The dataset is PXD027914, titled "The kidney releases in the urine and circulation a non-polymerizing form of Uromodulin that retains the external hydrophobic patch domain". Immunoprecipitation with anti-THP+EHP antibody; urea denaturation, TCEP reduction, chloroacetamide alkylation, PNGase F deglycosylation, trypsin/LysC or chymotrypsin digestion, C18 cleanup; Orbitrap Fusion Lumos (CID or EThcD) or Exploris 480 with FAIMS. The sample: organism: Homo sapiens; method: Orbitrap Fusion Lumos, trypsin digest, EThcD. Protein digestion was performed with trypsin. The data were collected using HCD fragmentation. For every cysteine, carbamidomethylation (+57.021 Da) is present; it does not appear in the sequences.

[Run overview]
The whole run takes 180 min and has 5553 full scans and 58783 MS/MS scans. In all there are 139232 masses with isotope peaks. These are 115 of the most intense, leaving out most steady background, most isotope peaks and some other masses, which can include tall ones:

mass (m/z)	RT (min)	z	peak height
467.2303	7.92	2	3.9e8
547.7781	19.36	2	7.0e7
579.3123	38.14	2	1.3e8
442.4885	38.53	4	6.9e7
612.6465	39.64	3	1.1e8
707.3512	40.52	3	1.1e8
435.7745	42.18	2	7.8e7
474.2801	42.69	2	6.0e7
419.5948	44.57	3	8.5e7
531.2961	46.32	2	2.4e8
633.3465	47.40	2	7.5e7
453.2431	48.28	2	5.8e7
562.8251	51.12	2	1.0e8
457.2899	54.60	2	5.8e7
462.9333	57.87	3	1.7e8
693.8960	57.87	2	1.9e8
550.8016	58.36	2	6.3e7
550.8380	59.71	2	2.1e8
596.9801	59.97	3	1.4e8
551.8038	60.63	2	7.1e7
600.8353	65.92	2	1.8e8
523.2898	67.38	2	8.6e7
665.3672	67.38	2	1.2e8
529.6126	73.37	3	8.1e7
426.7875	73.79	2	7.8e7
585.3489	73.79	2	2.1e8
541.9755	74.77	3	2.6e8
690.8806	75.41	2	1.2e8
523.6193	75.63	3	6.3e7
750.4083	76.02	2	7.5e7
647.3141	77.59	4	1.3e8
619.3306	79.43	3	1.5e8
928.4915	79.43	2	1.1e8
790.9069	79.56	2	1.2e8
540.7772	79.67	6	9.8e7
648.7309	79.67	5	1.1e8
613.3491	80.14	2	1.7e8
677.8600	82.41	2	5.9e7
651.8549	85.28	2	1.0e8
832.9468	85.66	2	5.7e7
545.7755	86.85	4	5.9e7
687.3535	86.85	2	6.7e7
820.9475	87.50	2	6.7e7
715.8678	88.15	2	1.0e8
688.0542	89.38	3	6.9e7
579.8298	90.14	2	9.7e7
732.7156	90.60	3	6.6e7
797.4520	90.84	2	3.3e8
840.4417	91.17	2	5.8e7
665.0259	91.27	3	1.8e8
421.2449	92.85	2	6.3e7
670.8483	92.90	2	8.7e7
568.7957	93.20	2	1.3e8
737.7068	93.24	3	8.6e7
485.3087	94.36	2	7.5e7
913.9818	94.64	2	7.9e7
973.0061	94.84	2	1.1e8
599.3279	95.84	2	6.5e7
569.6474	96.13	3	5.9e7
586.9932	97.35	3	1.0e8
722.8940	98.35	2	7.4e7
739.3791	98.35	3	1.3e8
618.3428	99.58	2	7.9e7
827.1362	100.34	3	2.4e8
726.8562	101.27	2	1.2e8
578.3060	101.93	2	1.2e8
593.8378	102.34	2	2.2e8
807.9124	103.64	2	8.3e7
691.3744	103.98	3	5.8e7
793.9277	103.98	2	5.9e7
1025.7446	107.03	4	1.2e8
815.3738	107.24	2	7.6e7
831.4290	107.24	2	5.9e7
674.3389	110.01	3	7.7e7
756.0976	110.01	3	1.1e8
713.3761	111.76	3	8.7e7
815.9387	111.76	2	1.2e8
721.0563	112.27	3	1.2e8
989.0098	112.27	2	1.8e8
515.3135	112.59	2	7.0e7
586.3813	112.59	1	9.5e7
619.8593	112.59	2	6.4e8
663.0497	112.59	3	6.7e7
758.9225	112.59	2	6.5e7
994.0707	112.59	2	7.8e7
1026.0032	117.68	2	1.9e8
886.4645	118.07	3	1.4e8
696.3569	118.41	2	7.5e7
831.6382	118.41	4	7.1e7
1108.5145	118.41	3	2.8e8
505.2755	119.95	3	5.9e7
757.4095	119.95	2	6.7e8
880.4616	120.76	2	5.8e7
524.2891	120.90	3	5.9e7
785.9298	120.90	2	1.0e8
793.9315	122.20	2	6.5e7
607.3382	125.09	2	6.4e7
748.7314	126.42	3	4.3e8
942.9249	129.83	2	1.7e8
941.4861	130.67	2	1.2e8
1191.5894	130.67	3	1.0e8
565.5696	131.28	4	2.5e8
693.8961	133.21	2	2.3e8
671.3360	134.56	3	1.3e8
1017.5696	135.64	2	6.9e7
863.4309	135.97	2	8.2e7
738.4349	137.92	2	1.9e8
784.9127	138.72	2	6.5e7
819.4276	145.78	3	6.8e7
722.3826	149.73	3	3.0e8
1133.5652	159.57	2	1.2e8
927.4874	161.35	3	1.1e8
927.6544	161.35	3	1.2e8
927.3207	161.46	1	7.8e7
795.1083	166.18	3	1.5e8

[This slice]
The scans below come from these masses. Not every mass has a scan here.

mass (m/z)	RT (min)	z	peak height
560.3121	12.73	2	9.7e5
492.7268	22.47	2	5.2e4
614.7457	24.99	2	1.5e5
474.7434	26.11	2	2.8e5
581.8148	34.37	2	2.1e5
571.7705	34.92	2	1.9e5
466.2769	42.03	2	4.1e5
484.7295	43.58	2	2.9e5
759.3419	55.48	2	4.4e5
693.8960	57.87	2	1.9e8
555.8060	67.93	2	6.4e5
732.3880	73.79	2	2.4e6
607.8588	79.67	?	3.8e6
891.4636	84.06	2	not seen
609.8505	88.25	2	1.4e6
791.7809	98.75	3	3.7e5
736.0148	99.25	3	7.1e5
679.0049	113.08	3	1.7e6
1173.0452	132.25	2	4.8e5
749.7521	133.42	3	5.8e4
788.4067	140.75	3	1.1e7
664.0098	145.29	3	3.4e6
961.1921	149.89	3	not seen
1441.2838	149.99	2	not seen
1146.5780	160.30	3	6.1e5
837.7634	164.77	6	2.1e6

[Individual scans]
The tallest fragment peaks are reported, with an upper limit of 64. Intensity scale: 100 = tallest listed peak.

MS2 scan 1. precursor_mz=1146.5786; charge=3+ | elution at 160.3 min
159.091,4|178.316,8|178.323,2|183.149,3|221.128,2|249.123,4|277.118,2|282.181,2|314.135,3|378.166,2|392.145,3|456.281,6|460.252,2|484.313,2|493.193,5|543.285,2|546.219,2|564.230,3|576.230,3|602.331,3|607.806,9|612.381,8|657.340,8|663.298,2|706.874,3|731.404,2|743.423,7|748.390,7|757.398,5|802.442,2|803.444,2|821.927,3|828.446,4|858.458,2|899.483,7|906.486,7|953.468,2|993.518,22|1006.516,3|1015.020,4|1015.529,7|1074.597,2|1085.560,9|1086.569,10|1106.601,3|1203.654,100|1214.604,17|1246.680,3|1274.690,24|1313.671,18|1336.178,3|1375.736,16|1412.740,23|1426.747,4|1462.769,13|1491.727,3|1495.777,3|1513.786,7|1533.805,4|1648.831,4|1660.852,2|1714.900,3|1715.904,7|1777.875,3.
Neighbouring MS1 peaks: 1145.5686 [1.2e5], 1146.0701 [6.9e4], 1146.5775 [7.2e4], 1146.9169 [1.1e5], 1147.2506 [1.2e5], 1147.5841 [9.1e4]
Fragment matches: 456.281 -> y5 | 743.423 -> y7 +MR | 906.486 -> y8 +Y | 993.518 -> y9 +S | 1106.601 -> y10 +I | 1203.654 -> y11 +P | 602.331 -> y11^2 | 1274.690 -> y12 +A | 1375.736 -> y13 +T | 1462.769 -> y14 +S | 1533.805 -> y15 +A | 1648.831 -> y16 +D | 1777.875 -> y17 +E | 484.313 -> b4 | 828.446 -> b7 +QTD | 899.483 -> b8 +A | 1085.560 -> b9 +W | 543.285 -> b9^2 | 1214.604 -> b10 +E | 607.806 -> b10^2 | 1313.671 -> b11 +V | 657.340 -> b11^2 | 1412.740 -> b12 +V | 706.874 -> b12^2 | 1513.786 -> b13 +T | 757.398 -> b13^2 | 1660.852 -> b14 +F | 1491.727 -> b26^2 | 1495.777 -> b13-H2O | 748.390 -> b13-H2O^2 | 821.927 -> b14-H2O^2 | 221.128 -> internal-TF-CO | 249.123 -> internal-TF | 277.118 -> internal-FE | 282.181 -> internal-API | 378.166 -> internal-TFE | 392.145 -> internal-FED | 493.193 -> internal-TFED | 159.091 -> imm. W | 1086.569 -> b9 iso1
Possible peptides:
#1 KLIEQTDAWEVVTFEDASTAPISYMRPVAAV	uncertain
#2 KLLEQTDAWEVVTFEDASTAPISYMRPVAAV	uncertain
Leucine and isoleucine cannot be told apart here.
Apparently also in the isolation window: FDPDTPLEETASALATAVQQGK (2+), giving 460.252 -> y4 | 576.230 -> b5 | 731.404 -> y7 | 802.442 -> y8

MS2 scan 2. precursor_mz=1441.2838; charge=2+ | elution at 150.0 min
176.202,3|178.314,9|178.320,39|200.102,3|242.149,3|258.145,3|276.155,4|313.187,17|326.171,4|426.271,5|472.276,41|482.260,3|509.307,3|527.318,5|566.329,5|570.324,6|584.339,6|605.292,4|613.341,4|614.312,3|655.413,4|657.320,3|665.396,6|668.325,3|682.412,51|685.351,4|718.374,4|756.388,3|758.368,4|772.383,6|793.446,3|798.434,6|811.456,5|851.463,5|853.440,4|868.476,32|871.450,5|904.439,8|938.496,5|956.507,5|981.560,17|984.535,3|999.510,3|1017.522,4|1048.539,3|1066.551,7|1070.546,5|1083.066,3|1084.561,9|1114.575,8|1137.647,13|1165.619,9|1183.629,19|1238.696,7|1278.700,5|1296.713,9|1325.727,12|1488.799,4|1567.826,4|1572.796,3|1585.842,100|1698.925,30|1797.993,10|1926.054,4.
Fragment matches: 276.155 -> y2 +EK | 472.276 -> y4 +PV | 682.412 -> y6 +PL | 811.456 -> y7 +E | 868.476 -> y8 +G | 981.560 -> y9 +I | 1137.647 -> y11 +GV | 1238.696 -> y12 +T | 1325.727 -> y13 +S | 1488.799 -> y14 +Y | 1585.842 -> y15 +P | 1698.925 -> y16 +L | 1797.993 -> y17 +V | 1926.054 -> y18 +Q | 313.187 -> b3 +LAQ | 426.271 -> b4 +L | 527.318 -> b5 +T | 584.339 -> b6 +G | 798.434 -> b8 +VD | 956.507 -> b10 +AS | 1084.561 -> b11 +Q | 1183.629 -> b12 +V | 1296.713 -> b13 +L | 258.145 -> y2-H2O | 793.446 -> y7-H2O | 1567.826 -> y15-H2O | 509.307 -> b5-H2O | 566.329 -> b6-H2O | 665.396 -> b7-H2O | 851.463 -> b9-H2O | 938.496 -> b10-H2O | 1066.551 -> b11-H2O | 1165.619 -> b12-H2O | 1278.700 -> b13-H2O | 200.102 -> internal-AQ | 242.149 -> internal-QL | 326.171 -> internal-PVE | 605.292 -> internal-PYSTGV
Possible peptides:
#1 LAQLTGVDASQVLPYSTGVIGEPLPVEK	secure

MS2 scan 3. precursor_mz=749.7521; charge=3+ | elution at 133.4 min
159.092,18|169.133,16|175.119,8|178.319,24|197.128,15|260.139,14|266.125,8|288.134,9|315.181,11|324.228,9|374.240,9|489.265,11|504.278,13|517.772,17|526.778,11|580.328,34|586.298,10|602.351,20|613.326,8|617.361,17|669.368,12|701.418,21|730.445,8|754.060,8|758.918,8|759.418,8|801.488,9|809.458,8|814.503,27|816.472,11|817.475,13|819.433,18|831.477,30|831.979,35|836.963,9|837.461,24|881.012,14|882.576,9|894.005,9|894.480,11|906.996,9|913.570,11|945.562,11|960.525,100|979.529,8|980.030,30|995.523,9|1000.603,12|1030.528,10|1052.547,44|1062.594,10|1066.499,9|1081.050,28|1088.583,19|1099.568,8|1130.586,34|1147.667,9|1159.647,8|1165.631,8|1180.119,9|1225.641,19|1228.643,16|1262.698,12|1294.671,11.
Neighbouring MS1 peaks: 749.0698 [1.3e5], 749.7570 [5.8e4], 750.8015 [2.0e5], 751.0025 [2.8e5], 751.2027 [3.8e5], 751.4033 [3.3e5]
Fragment matches: 175.119 -> y1 +R | 960.525 -> y8 | 1088.583 -> y9 +Q | 1225.641 -> y10 +H | 613.326 -> y10^2 | 831.477 -> y14^2 | 881.012 -> y15^2 +V | 586.298 -> b4 | 324.228 -> internal-PLL | 504.278 -> internal-YNLL | 159.092 -> imm. W | 831.979 -> y14^2 iso1
Possible peptides:
#1 (+43.01)-EWKVPLLIHQPAYNLLNR	outside chance

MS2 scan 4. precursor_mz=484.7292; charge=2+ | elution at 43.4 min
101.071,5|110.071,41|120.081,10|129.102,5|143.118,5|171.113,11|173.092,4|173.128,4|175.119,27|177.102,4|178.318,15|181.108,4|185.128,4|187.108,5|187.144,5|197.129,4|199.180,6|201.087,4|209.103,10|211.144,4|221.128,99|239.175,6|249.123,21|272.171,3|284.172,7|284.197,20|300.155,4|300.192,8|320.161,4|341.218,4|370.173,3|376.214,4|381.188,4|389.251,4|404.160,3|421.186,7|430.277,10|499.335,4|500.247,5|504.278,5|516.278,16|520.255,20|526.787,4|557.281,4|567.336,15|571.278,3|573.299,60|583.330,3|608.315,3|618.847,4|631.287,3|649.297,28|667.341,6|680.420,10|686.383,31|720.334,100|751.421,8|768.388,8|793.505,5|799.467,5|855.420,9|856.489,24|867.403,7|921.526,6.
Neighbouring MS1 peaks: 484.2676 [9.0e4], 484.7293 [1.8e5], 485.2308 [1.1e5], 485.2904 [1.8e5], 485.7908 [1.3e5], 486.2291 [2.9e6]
Fragment matches: 175.119 -> y1 +R | 421.186 -> y3 +MD | 520.255 -> y4 +V | 649.297 -> y5 +E | 720.334 -> y6 +A | 867.403 -> y7 +F | 249.123 -> b2 +TF | 320.161 -> b3 +A | 404.160 -> y3-NH3 | 631.287 -> y5-H2O | 221.128 -> a2 | 173.092 -> internal-AE-CO | 201.087 -> internal-AE | 300.155 -> internal-AEV | 120.081 -> imm. F
Possible peptides:
#1 TFAEVMDR	secure
Apparently also in the isolation window: HATALNHSATHLLHAALR (4+), giving 209.103 -> b2 | 381.188 -> b4 | 430.277 -> y4 | 567.336 -> y5 | 608.315 -> b6 | 680.420 -> y6 | 793.505 -> y7

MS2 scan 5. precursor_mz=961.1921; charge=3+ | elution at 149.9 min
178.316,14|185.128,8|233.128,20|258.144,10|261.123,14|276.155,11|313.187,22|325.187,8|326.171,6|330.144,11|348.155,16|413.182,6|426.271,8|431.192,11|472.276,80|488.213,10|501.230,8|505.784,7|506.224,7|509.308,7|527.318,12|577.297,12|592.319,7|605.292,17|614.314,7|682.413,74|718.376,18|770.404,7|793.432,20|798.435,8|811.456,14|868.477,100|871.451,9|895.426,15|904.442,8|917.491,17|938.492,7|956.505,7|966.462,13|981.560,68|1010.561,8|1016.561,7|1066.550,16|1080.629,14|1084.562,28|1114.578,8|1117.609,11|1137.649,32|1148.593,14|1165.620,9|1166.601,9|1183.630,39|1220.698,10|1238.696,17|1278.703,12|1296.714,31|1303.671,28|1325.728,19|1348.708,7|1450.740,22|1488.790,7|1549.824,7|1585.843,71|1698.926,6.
Same neutral mass as scan 2, in a different charge state and at about the same time. Recurring here: scan 2's y8, y9, y11, y12, y13, y14, y15 and y16.
Fragment matches: 276.155 -> y2 +EK | 472.276 -> y4 +PV | 682.413 -> y6 +PL | 811.456 -> y7 +E | 868.477 -> y8 +G | 981.560 -> y9 +I | 1080.629 -> y10 +V | 1137.649 -> y11 +G | 1238.696 -> y12 +T | 1325.728 -> y13 +S | 1488.790 -> y14 +Y | 1585.843 -> y15 +P | 793.432 -> y15^2 | 1698.926 -> y16 +L | 185.128 -> b2 +LA | 313.187 -> b3 +Q | 426.271 -> b4 +L | 527.318 -> b5 +T | 798.435 -> b8 +GVD | 956.505 -> b10 +AS | 1084.562 -> b11 +Q | 1183.630 -> b12 +V | 1296.714 -> b13 +L | 258.144 -> y2-H2O | 1220.698 -> y12-H2O | 509.308 -> b5-H2O | 938.492 -> b10-H2O | 1066.550 -> b11-H2O | 1165.620 -> b12-H2O | 1166.601 -> b12-NH3 | 1278.703 -> b13-H2O | 233.128 -> internal-PY-CO | 261.123 -> internal-PY | 326.171 -> internal-PVE | 330.144 -> internal-PYS-H2O | 348.155 -> internal-PYS | 506.224 -> internal-PYSTG | 605.292 -> internal-PYSTGV
Possible peptides:
#1 LAQLTGVDASQVLPYSTGVIGEPLPVEK	secure

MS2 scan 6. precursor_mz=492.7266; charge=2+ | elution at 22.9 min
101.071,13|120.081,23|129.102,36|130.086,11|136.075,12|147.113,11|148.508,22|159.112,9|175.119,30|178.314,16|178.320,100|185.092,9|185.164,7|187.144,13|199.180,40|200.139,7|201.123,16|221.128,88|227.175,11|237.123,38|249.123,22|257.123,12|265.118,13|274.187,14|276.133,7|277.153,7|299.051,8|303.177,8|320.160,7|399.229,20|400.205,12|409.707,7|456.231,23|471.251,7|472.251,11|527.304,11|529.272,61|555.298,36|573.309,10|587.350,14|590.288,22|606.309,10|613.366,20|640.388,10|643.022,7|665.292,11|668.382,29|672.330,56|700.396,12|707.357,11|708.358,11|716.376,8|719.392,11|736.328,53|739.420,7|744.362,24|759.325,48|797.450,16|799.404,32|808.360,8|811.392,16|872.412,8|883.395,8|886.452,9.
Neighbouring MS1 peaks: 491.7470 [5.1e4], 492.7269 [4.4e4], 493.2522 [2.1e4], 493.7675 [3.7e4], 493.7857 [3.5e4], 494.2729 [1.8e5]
Against scan 4, this peptide measures about 15.99 Da heavier. Shared peaks include scan 4's b2, b3 and y1. Moved by the same mass: that scan's y5 to 665.292, y6 to 736.328, y7 to 883.395.
Fragment matches: 175.119 -> y1 +R | 665.292 -> y5 | 736.328 -> y6 +A | 883.395 -> y7 +F | 249.123 -> b2 +TF | 320.160 -> b3 +A | 472.251 -> y4-CH4SO | 672.330 -> y6-CH4SO | 221.128 -> a2 | 120.081 -> imm. F
Possible peptides:
#1 TFAEVM(+15.99)DR	probable

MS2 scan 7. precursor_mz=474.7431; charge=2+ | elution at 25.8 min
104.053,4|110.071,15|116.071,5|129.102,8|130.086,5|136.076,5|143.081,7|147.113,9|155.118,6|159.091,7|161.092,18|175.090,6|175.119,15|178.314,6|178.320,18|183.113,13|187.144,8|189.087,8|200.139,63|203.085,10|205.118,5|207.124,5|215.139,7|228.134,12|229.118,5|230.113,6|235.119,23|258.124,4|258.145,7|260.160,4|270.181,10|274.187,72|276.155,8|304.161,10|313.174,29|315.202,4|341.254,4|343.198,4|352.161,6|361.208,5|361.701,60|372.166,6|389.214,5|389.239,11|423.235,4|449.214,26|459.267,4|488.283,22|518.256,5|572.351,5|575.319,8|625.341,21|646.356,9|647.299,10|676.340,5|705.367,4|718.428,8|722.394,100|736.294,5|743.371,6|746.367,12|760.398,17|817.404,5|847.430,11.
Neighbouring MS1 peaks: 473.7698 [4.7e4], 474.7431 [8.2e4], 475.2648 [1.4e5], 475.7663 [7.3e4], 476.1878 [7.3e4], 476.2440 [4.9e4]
Fragment matches: 147.113 -> y1 +K | 276.155 -> y2 +E | 389.239 -> y3 +L | 575.319 -> y4 +W | 646.356 -> y5 +A | 760.398 -> y6 +N | 847.430 -> y7 +S | 189.087 -> b2 +TS | 129.102 -> y1-H2O | 130.086 -> y1-NH3 | 258.145 -> y2-H2O | 743.371 -> y6-NH3 | 161.092 -> a2 | 159.091 -> imm. W
Possible peptides:
#1 TSNAWLEK	probable
Apparently also in the isolation window: NLPHVDVR (2+), giving 175.119 -> y1 | 228.134 -> b2 | 274.187 -> y2 | 389.214 -> y3 | 488.283 -> y4 | 625.341 -> y5 | 676.340 -> b6 | 722.394 -> y6

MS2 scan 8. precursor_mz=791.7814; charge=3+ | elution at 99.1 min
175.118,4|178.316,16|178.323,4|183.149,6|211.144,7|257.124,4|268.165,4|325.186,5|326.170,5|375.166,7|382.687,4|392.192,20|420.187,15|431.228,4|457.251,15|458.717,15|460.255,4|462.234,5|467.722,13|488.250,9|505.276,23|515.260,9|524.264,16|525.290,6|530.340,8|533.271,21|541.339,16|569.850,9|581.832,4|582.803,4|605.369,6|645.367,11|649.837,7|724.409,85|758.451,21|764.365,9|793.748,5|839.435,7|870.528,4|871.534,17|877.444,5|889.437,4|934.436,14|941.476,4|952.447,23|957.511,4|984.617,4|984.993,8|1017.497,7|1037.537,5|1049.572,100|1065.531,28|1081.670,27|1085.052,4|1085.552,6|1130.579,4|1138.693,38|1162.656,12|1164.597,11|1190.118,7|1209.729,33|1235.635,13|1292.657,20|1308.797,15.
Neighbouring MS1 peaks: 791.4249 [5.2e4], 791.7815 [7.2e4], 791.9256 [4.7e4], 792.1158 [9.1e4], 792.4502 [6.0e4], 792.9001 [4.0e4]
Fragment matches: 530.340 -> y4 | 645.367 -> y5 +D | 758.451 -> y6 +L | 871.534 -> y7 +L | 984.617 -> y8 +L | 1081.670 -> y9 +P | 541.339 -> y9^2 | 1138.693 -> y10 +G | 569.850 -> y10^2 | 1209.729 -> y11 +A | 605.369 -> y11^2 | 1308.797 -> y12 +V | 764.365 -> b7 | 382.687 -> b7^2 | 952.447 -> b9 +ST | 1065.531 -> b10 +I | 533.271 -> b10^2 | 1164.597 -> b11 +V | 582.803 -> b11^2 | 1235.635 -> b12 +A | 1292.657 -> b13 +G | 934.436 -> b9-H2O | 467.722 -> b9-H2O^2 | 524.264 -> b10-H2O^2 | 1037.537 -> a10 | 183.149 -> internal-PL-CO | 211.144 -> internal-PL | 268.165 -> internal-GPL | 325.186 -> internal-VAGP
Possible peptides:
#1 RSSGFTQSTIVAGPLLLDLNRK	secure

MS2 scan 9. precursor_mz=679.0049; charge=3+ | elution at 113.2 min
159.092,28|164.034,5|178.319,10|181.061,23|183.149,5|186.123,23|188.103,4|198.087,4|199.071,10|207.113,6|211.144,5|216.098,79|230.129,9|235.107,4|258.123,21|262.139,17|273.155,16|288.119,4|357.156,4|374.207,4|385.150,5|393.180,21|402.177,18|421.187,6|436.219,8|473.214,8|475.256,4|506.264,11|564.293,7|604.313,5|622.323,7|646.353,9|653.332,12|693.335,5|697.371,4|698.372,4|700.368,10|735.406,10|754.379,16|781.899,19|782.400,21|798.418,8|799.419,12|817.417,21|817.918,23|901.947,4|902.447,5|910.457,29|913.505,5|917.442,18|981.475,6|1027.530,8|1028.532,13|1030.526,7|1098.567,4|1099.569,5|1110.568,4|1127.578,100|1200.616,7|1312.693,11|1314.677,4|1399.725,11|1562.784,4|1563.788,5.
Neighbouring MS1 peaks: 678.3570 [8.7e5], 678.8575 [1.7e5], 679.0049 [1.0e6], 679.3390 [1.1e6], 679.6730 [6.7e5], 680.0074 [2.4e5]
Fragment matches: -
Possible peptides: no reliable match

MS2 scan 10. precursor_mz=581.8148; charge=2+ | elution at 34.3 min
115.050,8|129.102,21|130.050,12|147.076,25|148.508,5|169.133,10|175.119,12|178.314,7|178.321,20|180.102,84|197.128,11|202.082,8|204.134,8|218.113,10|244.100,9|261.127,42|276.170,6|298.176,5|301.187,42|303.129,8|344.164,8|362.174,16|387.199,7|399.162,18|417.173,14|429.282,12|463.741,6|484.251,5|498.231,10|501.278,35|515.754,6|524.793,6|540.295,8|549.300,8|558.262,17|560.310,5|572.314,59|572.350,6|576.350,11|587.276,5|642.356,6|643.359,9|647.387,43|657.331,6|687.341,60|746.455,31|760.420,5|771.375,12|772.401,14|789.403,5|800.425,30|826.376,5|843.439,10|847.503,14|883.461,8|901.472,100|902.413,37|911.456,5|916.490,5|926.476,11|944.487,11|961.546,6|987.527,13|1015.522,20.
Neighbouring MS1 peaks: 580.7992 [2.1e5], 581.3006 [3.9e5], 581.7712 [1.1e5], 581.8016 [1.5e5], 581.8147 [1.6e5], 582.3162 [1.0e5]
Fragment matches: 204.134 -> y2 +GK | 301.187 -> y3 +P | 429.282 -> y4 +K | 576.350 -> y5 +F | 647.387 -> y6 +A | 746.455 -> y7 +V | 847.503 -> y8 +T | 961.546 -> y9 +N | 524.793 -> y10^2 +S | 115.050 -> b1 +(+43.01)-A | 202.082 -> b2 +S | 417.173 -> b4 +NT | 587.276 -> b6 +VA | 129.102 -> y1-H2O | 399.162 -> b4-H2O | 498.231 -> b5-H2O | 303.129 -> internal-SNT
Possible peptides:
#1 (+43.01)-ASNTVAFKPGK	probable

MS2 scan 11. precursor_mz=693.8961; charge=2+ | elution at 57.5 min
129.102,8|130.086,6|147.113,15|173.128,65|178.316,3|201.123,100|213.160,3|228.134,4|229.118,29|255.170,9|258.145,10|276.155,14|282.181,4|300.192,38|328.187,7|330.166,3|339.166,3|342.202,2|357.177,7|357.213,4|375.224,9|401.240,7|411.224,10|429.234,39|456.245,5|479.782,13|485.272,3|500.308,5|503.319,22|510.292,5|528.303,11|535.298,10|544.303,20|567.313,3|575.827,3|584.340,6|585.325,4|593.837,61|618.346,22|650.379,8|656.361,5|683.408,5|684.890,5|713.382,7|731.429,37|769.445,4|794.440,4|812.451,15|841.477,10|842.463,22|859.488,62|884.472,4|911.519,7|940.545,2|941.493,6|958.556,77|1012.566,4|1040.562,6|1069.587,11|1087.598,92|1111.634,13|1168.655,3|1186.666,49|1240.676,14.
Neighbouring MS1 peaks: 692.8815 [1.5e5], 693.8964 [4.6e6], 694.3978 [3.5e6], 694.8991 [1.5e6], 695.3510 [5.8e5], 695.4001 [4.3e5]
Fragment matches: -
Possible peptides: no confident match

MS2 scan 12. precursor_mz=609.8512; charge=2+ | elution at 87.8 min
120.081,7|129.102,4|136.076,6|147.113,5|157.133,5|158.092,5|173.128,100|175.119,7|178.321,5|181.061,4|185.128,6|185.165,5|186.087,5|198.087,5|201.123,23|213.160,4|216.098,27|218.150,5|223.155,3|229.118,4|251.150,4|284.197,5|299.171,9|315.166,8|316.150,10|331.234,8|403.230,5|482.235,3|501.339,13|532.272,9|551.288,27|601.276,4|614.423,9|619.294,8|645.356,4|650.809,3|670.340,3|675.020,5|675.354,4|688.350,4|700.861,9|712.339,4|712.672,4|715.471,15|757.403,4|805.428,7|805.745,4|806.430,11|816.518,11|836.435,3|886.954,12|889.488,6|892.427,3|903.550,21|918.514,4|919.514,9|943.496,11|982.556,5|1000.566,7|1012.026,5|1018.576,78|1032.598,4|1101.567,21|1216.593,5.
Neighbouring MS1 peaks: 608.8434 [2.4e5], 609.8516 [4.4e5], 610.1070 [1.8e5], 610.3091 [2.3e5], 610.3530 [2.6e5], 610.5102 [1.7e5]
Fragment matches: 147.113 -> y1 +K | 218.150 -> y2 +A | 331.234 -> y3 +L | 501.339 -> y5 +GL | 614.423 -> y6 +L | 715.471 -> y7 +T | 816.518 -> y8 +T | 903.550 -> y9 +S | 1018.576 -> y10 +D | 201.123 -> b2 +SI | 316.150 -> b3 +D | 129.102 -> y1-H2O | 1000.566 -> y10-H2O | 173.128 -> a2 | 157.133 -> internal-LA-CO | 185.128 -> internal-LA | 229.118 -> internal-ID | 284.197 -> internal-LGL
Possible peptides:
#1 SIDSTTLGLLAK	secure

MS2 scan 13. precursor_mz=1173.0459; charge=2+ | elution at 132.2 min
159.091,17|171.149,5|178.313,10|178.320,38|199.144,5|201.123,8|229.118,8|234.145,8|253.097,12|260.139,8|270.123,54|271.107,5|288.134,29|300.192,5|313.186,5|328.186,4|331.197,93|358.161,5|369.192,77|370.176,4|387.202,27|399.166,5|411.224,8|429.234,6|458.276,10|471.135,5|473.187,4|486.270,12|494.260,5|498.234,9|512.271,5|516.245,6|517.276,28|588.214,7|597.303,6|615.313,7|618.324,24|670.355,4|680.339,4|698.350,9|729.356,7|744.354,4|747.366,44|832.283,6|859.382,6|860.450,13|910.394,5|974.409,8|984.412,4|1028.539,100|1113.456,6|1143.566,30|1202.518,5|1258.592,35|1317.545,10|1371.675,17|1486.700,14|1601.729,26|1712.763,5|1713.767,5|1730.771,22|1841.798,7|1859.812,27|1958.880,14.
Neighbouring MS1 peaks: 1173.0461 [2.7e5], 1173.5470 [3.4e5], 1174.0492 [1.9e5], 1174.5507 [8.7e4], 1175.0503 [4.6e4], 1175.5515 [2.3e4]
Fragment matches: 234.145 -> y2 +SK | 331.197 -> y3 +P | 517.276 -> y4 +W | 618.324 -> y5 +T | 747.366 -> y6 +E | 860.450 -> y7 +I | 1028.539 -> y9 +PA | 1143.566 -> y10 +D | 1258.592 -> y11 +D | 1371.675 -> y12 +L | 1486.700 -> y13 +D | 1601.729 -> y14 +D | 1730.771 -> y15 +E | 1859.812 -> y16 +E | 1958.880 -> y17 +V | 288.134 -> b2 +WT | 387.202 -> b3 +V | 486.270 -> b4 +V | 615.313 -> b5 +E | 744.354 -> b6 +E | 859.382 -> b7 +D | 974.409 -> b8 +D | 1202.518 -> b10 +LD | 1317.545 -> b11 +D | 313.186 -> y3-H2O | 729.356 -> y6-H2O | 1712.763 -> y15-H2O | 1841.798 -> y16-H2O | 270.123 -> b2-H2O | 369.192 -> b3-H2O | 597.303 -> b5-H2O | 260.139 -> a2 | 458.276 -> a4 | 171.149 -> internal-VV-CO | 199.144 -> internal-VV | 201.123 -> internal-TV | 229.118 -> internal-VE | 300.192 -> internal-TVV | 328.186 -> internal-VVE | 358.161 -> internal-VEE | 411.224 -> internal-PAIE | 429.234 -> internal-TVVE | 473.187 -> internal-VEED | 512.271 -> internal-PAIET | 698.350 -> internal-PAIETW | 159.091 -> imm. W | 1713.767 -> y15-H2O iso1
Possible peptides:
#1 WTVVEEDDLDDPAIETWPSK	secure

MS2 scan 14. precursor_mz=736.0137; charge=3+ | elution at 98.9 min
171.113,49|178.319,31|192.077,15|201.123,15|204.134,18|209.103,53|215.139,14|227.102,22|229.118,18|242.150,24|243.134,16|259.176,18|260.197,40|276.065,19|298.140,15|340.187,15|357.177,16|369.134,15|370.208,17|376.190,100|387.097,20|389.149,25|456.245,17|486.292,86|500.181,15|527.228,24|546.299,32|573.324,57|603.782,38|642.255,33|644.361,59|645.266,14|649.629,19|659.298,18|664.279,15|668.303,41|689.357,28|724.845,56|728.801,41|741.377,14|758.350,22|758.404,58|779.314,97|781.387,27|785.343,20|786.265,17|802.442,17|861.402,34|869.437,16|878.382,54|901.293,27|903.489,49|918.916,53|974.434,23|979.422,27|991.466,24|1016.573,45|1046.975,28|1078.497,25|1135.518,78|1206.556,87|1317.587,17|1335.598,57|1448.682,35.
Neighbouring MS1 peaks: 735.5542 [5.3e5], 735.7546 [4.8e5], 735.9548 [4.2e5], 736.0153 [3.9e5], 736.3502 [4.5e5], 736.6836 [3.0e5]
Fragment matches: 204.134 -> y2 +GK | 527.228 -> y4 +CY | 642.255 -> y5 +D | 779.314 -> y6 +H | 878.382 -> y7 +V | 991.466 -> y8 +L | 1078.497 -> y9 +S | 1135.518 -> y10 +G | 1206.556 -> y11 +A | 603.782 -> y11^2 | 1335.598 -> y12 +E | 668.303 -> y12^2 | 1448.682 -> y13 +L | 724.845 -> y13^2 | 781.387 -> y14^2 +L | 861.402 -> y15^2 +C | 918.916 -> y16^2 +D | 1046.975 -> y19^2 +GAQ | 171.113 -> b2 +LG | 242.150 -> b3 +A | 370.208 -> b4 +Q | 645.266 -> b6 +DC | 758.350 -> b7 +L | 974.434 -> y8-NH3 | 1317.587 -> y12-H2O | 659.298 -> y12-H2O^2 | 201.123 -> internal-SL | 215.139 -> internal-LE-CO | 243.134 -> internal-LE | 276.065 -> internal-DC | 389.149 -> internal-DCL
Possible peptides:
#1 LGAQDCLLEAGSLVHDCYGK	secure
Apparently also in the isolation window: AHCECGADKINAELSTAEIKELMTNQNASPELK (5+), giving 209.103 -> b2 | 260.197 -> y2 | 369.134 -> b3 | 486.292 -> y4 | 573.324 -> y5 | 644.361 -> y6 | 758.404 -> y7 | 786.265 -> b7 | 901.293 -> b8

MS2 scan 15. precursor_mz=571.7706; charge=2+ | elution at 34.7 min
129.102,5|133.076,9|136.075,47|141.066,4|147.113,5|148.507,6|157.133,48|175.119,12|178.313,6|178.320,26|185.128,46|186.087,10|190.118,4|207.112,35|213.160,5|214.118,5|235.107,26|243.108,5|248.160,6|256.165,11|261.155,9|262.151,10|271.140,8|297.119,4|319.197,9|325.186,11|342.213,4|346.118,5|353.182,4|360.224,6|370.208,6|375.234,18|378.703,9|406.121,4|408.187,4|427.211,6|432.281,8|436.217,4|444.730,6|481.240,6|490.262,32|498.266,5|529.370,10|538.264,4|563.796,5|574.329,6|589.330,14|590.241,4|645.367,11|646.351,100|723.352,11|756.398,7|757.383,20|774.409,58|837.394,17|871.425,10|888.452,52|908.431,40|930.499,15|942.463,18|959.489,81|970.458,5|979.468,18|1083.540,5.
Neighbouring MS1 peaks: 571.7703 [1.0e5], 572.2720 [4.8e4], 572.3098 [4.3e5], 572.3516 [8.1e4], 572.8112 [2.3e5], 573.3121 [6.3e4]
Fragment matches: 147.113 -> y1 +K | 248.160 -> y2 +T | 319.197 -> y3 +A | 432.281 -> y4 +L | 723.352 -> y6 +CM | 837.394 -> y7 +N | 908.431 -> y8 +A | 979.468 -> y9 +A | 235.107 -> b2 +YA | 129.102 -> y1-H2O | 207.112 -> a2 | 346.118 -> internal-ANC | 406.121 -> internal-NCM | 136.075 -> imm. Y
Possible peptides:
#1 YAANCMLATK	secure

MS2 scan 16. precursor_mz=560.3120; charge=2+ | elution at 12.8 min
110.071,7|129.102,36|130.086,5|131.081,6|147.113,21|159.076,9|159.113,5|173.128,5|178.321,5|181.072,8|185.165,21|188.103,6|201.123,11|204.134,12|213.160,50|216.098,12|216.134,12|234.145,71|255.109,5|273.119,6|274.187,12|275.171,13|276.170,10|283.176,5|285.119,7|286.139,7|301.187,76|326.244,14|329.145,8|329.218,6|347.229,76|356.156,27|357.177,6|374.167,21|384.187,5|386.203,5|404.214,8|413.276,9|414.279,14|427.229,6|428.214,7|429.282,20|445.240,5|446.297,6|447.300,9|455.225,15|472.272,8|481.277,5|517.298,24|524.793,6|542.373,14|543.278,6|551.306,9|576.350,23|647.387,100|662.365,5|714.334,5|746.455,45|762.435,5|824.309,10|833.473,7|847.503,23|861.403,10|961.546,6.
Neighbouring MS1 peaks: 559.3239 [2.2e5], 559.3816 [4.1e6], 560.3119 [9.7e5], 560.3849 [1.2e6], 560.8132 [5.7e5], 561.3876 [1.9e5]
Compared with scan 10, this peptide measures about 43.01 Da lighter. The peaks in common include scan 10's y3, y4, y5, y6, y7, y8, y9 and y10^2. Moved by the same mass: that scan's b2 to 159.076, b4 to 374.167.
Fragment matches: 147.113 -> y1 +K | 204.134 -> y2 +G | 301.187 -> y3 +P | 429.282 -> y4 +K | 576.350 -> y5 +F | 647.387 -> y6 +A | 746.455 -> y7 +V | 847.503 -> y8 +T | 961.546 -> y9 +N | 481.277 -> y9^2 | 524.793 -> y10^2 +S | 159.076 -> b2 +AS | 273.119 -> b3 +N | 374.167 -> b4 +T | 129.102 -> y1-H2O | 130.086 -> y1-NH3 | 283.176 -> y3-H2O | 472.272 -> y9-H2O^2 | 255.109 -> b3-H2O | 356.156 -> b4-H2O | 455.225 -> b5-H2O | 131.081 -> a2 | 551.306 -> precursor-H2O^2 | 173.128 -> internal-TV-CO | 188.103 -> internal-NT-CO | 201.123 -> internal-TV | 216.098 -> internal-NT | 276.170 -> internal-FK | 386.203 -> internal-NTVA
Possible peptides:
#1 ASNTVAFKPGK	secure

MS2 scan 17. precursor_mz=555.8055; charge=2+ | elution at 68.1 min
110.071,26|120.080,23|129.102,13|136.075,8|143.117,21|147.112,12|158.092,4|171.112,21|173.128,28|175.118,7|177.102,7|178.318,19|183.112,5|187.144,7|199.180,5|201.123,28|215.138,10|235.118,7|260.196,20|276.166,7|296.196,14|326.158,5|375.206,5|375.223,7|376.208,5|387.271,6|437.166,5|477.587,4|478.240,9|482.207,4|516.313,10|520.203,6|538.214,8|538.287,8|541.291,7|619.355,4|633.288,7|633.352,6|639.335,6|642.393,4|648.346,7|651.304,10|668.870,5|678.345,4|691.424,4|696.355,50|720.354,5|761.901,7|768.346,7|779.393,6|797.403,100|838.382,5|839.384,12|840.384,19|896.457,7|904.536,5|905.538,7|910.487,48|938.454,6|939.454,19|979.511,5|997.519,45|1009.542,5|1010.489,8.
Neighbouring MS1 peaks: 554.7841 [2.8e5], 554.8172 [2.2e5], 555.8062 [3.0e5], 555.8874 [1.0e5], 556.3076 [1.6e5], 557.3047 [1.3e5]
Fragment matches: -
Possible peptides: no reliable match

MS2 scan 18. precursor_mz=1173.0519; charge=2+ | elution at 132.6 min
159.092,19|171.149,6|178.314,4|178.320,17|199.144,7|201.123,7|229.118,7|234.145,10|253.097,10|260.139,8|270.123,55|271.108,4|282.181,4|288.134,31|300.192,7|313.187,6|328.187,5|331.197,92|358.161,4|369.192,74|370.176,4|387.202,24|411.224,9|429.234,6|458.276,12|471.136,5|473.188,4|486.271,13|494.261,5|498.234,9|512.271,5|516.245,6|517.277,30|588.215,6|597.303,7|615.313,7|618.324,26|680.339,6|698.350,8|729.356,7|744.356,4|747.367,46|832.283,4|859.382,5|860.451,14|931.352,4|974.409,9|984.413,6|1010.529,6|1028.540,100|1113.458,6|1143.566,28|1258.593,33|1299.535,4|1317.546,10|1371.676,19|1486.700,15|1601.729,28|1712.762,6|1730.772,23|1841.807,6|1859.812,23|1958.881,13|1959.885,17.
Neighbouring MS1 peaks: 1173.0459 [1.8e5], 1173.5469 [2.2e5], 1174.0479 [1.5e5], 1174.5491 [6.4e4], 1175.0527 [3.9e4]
The same precursor as scan 13 and at about the same time. Shared peaks include that scan's y10, y11, y12, y13, y14, y15, y16 and y17.
Fragment matches: 234.145 -> y2 +SK | 331.197 -> y3 +P | 517.277 -> y4 +W | 618.324 -> y5 +T | 747.367 -> y6 +E | 860.451 -> y7 +I | 1028.540 -> y9 +PA | 1143.566 -> y10 +D | 1258.593 -> y11 +D | 1371.676 -> y12 +L | 1486.700 -> y13 +D | 1601.729 -> y14 +D | 1730.772 -> y15 +E | 1859.812 -> y16 +E | 1958.881 -> y17 +V | 288.134 -> b2 +WT | 387.202 -> b3 +V | 486.271 -> b4 +V | 615.313 -> b5 +E | 744.356 -> b6 +E | 859.382 -> b7 +D | 974.409 -> b8 +D | 1317.546 -> b11 +LDD | 313.187 -> y3-H2O | 729.356 -> y6-H2O | 1010.529 -> y9-H2O | 1712.762 -> y15-H2O | 1841.807 -> y16-H2O | 270.123 -> b2-H2O | 369.192 -> b3-H2O | 597.303 -> b5-H2O | 1299.535 -> b11-H2O | 260.139 -> a2 | 458.276 -> a4 | 171.149 -> internal-VV-CO | 199.144 -> internal-VV | 201.123 -> internal-TV | 229.118 -> internal-VE | 282.181 -> internal-PAI | 300.192 -> internal-TVV | 328.187 -> internal-VVE | 358.161 -> internal-VEE | 411.224 -> internal-PAIE | 429.234 -> internal-TVVE | 473.188 -> internal-VEED | 512.271 -> internal-PAIET | 698.350 -> internal-PAIETW | 159.092 -> imm. W | 1959.885 -> y17 iso1
Possible peptides:
#1 WTVVEEDDLDDPAIETWPSK	probable

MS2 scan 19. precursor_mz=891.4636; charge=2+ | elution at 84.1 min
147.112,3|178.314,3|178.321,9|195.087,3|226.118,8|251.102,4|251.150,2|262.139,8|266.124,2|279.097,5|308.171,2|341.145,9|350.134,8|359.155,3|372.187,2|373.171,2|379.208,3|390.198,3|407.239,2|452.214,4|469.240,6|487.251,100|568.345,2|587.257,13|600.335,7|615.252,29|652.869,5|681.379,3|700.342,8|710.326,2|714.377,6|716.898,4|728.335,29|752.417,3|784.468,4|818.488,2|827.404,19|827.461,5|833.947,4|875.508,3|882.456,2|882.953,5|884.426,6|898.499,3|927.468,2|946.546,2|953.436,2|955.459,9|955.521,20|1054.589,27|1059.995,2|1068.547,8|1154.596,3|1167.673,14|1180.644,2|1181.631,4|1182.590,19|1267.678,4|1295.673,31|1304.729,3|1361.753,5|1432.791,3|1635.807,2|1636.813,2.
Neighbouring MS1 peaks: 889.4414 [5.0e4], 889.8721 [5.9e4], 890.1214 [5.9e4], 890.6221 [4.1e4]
Fragment matches: 147.112 -> y1 +K | 262.139 -> y2 +D | 390.198 -> y3 +Q | 487.251 -> y4 +P | 600.335 -> y5 +I | 714.377 -> y6 +N | 827.461 -> y7 +I | 898.499 -> y8 +A | 955.521 -> y9 +G | 1054.589 -> y10 +V | 1167.673 -> y11 +I | 1304.729 -> y12 +H | 652.869 -> y12^2 | 1361.753 -> y13 +G | 681.379 -> y13^2 | 1432.791 -> y14 +A | 716.898 -> y14^2 | 752.417 -> y15^2 +A | 833.947 -> y16^2 +Y | 279.097 -> b2 +DY | 350.134 -> b3 +A | 615.252 -> b6 +AGH | 728.335 -> b7 +I | 827.404 -> b8 +V | 884.426 -> b9 +G | 955.459 -> b10 +A | 1068.547 -> b11 +I | 1182.590 -> b12 +N | 1295.673 -> b13 +I | 1635.807 -> b16 +PQD | 372.187 -> y3-H2O | 373.171 -> y3-NH3 | 469.240 -> y4-H2O | 710.326 -> b7-H2O | 251.102 -> a2 | 587.257 -> a6 | 700.342 -> a7 | 927.468 -> a10 | 1154.596 -> a12 | 1267.678 -> a13 | 882.456 -> precursor-H2O^2 | 882.953 -> precursor-NH3^2 | 195.087 -> internal-GH | 226.118 -> internal-PQ | 251.150 -> internal-HI | 266.124 -> internal-AGH | 308.171 -> internal-GHI | 341.145 -> internal-PQD | 379.208 -> internal-AGHI | 407.239 -> internal-GHIV | 1636.813 -> b16 iso1
Possible peptides:
#1 DYAAGHIVGAINIPQDK	probable
#2 DYAAGHIVGALNIPQDK	outside chance
Leucine and isoleucine cannot be told apart here.

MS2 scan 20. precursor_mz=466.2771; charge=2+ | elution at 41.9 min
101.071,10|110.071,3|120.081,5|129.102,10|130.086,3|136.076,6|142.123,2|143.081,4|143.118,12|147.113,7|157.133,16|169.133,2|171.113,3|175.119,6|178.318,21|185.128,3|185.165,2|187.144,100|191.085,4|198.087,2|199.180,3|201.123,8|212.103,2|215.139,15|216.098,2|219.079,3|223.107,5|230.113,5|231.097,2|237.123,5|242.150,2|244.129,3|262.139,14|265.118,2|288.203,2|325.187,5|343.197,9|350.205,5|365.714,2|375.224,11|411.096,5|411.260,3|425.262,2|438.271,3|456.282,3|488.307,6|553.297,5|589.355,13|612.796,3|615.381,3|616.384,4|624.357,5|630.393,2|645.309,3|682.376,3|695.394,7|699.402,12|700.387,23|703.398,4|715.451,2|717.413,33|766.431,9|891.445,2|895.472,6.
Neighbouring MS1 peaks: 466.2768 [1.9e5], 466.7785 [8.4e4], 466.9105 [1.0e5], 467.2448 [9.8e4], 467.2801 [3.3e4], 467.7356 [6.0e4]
Fragment matches: 147.113 -> y1 +K | 262.139 -> y2 +D | 375.224 -> y3 +I | 488.307 -> y4 +L | 589.355 -> y5 +T | 717.413 -> y6 +Q | 215.139 -> b2 +TI | 343.197 -> b3 +Q | 129.102 -> y1-H2O | 130.086 -> y1-NH3 | 244.129 -> y2-H2O | 699.402 -> y6-H2O | 700.387 -> y6-NH3 | 350.205 -> y6-H2O^2 | 325.187 -> b3-H2O | 187.144 -> a2 | 212.103 -> internal-QT-H2O | 230.113 -> internal-QT | 242.150 -> internal-IQ | 456.282 -> internal-IQTL | 101.071 -> imm. Q
Possible peptides:
#1 TIQTLIDK	secure
Apparently also in the isolation window: AISMTEAAAQHIR (3+), giving 175.119 -> y1 | 185.128 -> b2 | 288.203 -> y2 | 425.262 -> y3 | 624.357 -> y5 | 695.394 -> y6 | 766.431 -> y7 | 895.472 -> y8

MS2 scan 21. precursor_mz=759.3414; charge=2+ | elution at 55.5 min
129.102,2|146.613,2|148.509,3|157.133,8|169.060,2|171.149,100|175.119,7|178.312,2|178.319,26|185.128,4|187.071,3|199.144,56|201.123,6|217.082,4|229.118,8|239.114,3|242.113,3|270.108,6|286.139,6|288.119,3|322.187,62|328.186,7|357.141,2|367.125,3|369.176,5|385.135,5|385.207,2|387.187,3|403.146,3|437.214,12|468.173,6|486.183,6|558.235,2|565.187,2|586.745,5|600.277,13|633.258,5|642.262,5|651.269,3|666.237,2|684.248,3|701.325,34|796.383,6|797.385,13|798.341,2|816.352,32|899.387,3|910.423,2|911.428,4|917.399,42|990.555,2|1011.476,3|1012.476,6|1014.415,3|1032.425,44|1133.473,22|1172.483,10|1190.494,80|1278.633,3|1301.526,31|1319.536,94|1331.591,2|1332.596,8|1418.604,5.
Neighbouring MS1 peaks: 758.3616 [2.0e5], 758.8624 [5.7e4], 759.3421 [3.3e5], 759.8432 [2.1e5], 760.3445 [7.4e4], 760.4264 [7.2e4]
Fragment matches: 175.119 -> y1 +R | 322.187 -> y2 +F | 437.214 -> y3 +D | 600.277 -> y4 +Y | 701.325 -> y5 +T | 816.352 -> y6 +D | 917.399 -> y7 +T | 1032.425 -> y8 +D | 1133.473 -> y9 +T | 1190.494 -> y10 +G | 1319.536 -> y11 +E | 1418.604 -> y12 +V | 199.144 -> b2 +VV | 328.186 -> b3 +E | 385.207 -> b4 +G | 798.341 -> y6-H2O | 899.387 -> y7-H2O | 1014.415 -> y8-H2O | 558.235 -> y9-H2O^2 | 1172.483 -> y10-H2O | 586.745 -> y10-H2O^2 | 1301.526 -> y11-H2O | 651.269 -> y11-H2O^2 | 171.149 -> a2 | 169.060 -> internal-EG-H2O | 187.071 -> internal-EG | 201.123 -> internal-VE-CO | 217.082 -> internal-TD | 229.118 -> internal-VE | 270.108 -> internal-EGT-H2O | 286.139 -> internal-VEG | 288.119 -> internal-EGT | 387.187 -> internal-VEGT | 403.146 -> internal-EGTD
Possible peptides:
#1 VVEGTDTDTYDFR	secure

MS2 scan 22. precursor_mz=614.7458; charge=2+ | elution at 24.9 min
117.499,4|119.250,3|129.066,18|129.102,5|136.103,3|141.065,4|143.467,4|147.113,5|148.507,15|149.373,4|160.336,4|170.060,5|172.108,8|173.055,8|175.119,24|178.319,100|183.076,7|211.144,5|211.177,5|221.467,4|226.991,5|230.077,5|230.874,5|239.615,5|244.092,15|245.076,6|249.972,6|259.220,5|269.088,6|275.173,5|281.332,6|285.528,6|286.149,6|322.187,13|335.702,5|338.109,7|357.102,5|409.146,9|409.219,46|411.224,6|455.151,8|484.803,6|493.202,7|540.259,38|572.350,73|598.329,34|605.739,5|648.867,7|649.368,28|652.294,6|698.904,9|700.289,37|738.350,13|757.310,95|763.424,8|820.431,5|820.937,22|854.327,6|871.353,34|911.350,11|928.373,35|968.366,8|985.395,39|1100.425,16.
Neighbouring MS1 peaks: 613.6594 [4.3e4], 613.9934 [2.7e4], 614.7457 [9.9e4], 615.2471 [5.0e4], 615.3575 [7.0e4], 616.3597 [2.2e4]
Fragment matches: 175.119 -> y1 +R | 322.187 -> y2 +F | 409.219 -> y3 +S | 540.259 -> y4 +M | 700.289 -> y5 +C | 757.310 -> y6 +G | 871.353 -> y7 +N | 928.373 -> y8 +G | 985.395 -> y9 +G | 493.202 -> y9^2 | 1100.425 -> y10 +D | 129.066 -> b2 +AG | 244.092 -> b3 +D | 854.327 -> y7-NH3 | 911.350 -> y8-NH3 | 968.366 -> y9-NH3 | 455.151 -> b6-NH3 | 605.739 -> precursor-H2O^2 | 173.055 -> internal-GD | 230.077 -> internal-GDG
Possible peptides:
#1 AGDGGNGCMSFR	secure

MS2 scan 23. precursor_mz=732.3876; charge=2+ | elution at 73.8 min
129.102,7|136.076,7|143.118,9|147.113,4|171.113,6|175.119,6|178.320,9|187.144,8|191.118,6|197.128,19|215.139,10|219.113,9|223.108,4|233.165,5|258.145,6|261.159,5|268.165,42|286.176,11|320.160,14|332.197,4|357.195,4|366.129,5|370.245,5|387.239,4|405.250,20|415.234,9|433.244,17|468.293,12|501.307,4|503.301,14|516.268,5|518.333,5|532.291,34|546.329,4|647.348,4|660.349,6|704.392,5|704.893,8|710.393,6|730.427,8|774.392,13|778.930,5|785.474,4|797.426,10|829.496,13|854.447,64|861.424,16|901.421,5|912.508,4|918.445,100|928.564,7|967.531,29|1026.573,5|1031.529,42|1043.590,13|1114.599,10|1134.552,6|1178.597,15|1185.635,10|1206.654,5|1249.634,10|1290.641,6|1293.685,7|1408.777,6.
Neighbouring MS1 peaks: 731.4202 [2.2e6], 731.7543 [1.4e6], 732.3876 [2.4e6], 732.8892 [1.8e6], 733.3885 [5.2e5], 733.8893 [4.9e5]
Fragment matches: 175.119 -> y1 +R | 532.291 -> y4 +PLM(+15.99) | 660.349 -> y5 +Q | 774.392 -> y6 +N | 861.424 -> y7 +S | 918.445 -> y8 +G | 1031.529 -> y9 +L | 516.268 -> y9^2 | 1178.597 -> y10 +F | 1249.634 -> y11 +A | 215.139 -> b2 +LT | 286.176 -> b3 +A | 433.244 -> b4 +F | 546.329 -> b5 +L | 468.293 -> y4-CH4SO | 710.393 -> y6-CH4SO | 797.426 -> y7-CH4SO | 854.447 -> y8-CH4SO | 901.421 -> y8-NH3 | 967.531 -> y9-CH4SO | 1114.599 -> y10-CH4SO | 1185.635 -> y11-CH4SO | 197.128 -> b2-H2O | 268.165 -> b3-H2O | 415.234 -> b4-H2O | 187.144 -> a2 | 405.250 -> a4 | 518.333 -> a5 | 143.118 -> internal-LG-CO | 171.113 -> internal-LG | 191.118 -> internal-AF-CO | 219.113 -> internal-AF | 233.165 -> internal-FL-CO | 258.145 -> internal-LGS | 261.159 -> internal-FL | 320.160 -> internal-TAF | 332.197 -> internal-AFL
Possible peptides:
#1 LTAFLGSNQPLM(+15.99)R	secure

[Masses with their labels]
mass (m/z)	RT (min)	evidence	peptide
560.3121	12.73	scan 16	ASNTVAFKPGK
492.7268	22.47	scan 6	TFAEVM(+15.99)DR
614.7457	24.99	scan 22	AGDGGNGCMSFR
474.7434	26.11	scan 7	TSNAWLEK
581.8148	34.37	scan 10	(+43.01)-ASNTVAFKPGK
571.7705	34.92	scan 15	YAANCMLATK
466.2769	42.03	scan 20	TIQTLIDK
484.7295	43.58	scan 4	TFAEVMDR
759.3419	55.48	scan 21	VVEGTDTDTYDFR
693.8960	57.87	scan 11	unknown
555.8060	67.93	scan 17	unknown
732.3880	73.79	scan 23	LTAFLGSNQPLM(+15.99)R
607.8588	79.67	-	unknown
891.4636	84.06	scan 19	DYAAGHIVGAINIPQDK
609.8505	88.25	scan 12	SIDSTTLGLLAK
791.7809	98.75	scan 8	RSSGFTQSTIVAGPLLLDLNRK
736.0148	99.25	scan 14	LGAQDCLLEAGSLVHDCYGK
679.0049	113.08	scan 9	unknown
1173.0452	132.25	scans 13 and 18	WTVVEEDDLDDPAIETWPSK
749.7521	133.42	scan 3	(+43.01)-EWKVPLLIHQPAYNLLNR (only a guess)
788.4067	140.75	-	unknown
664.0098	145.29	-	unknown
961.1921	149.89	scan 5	LAQLTGVDASQVLPYSTGVIGEPLPVEK
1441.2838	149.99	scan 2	LAQLTGVDASQVLPYSTGVIGEPLPVEK
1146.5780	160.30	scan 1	KLIEQTDAWEVVTFEDASTAPISYMRPVAAV (I or L uncertain)
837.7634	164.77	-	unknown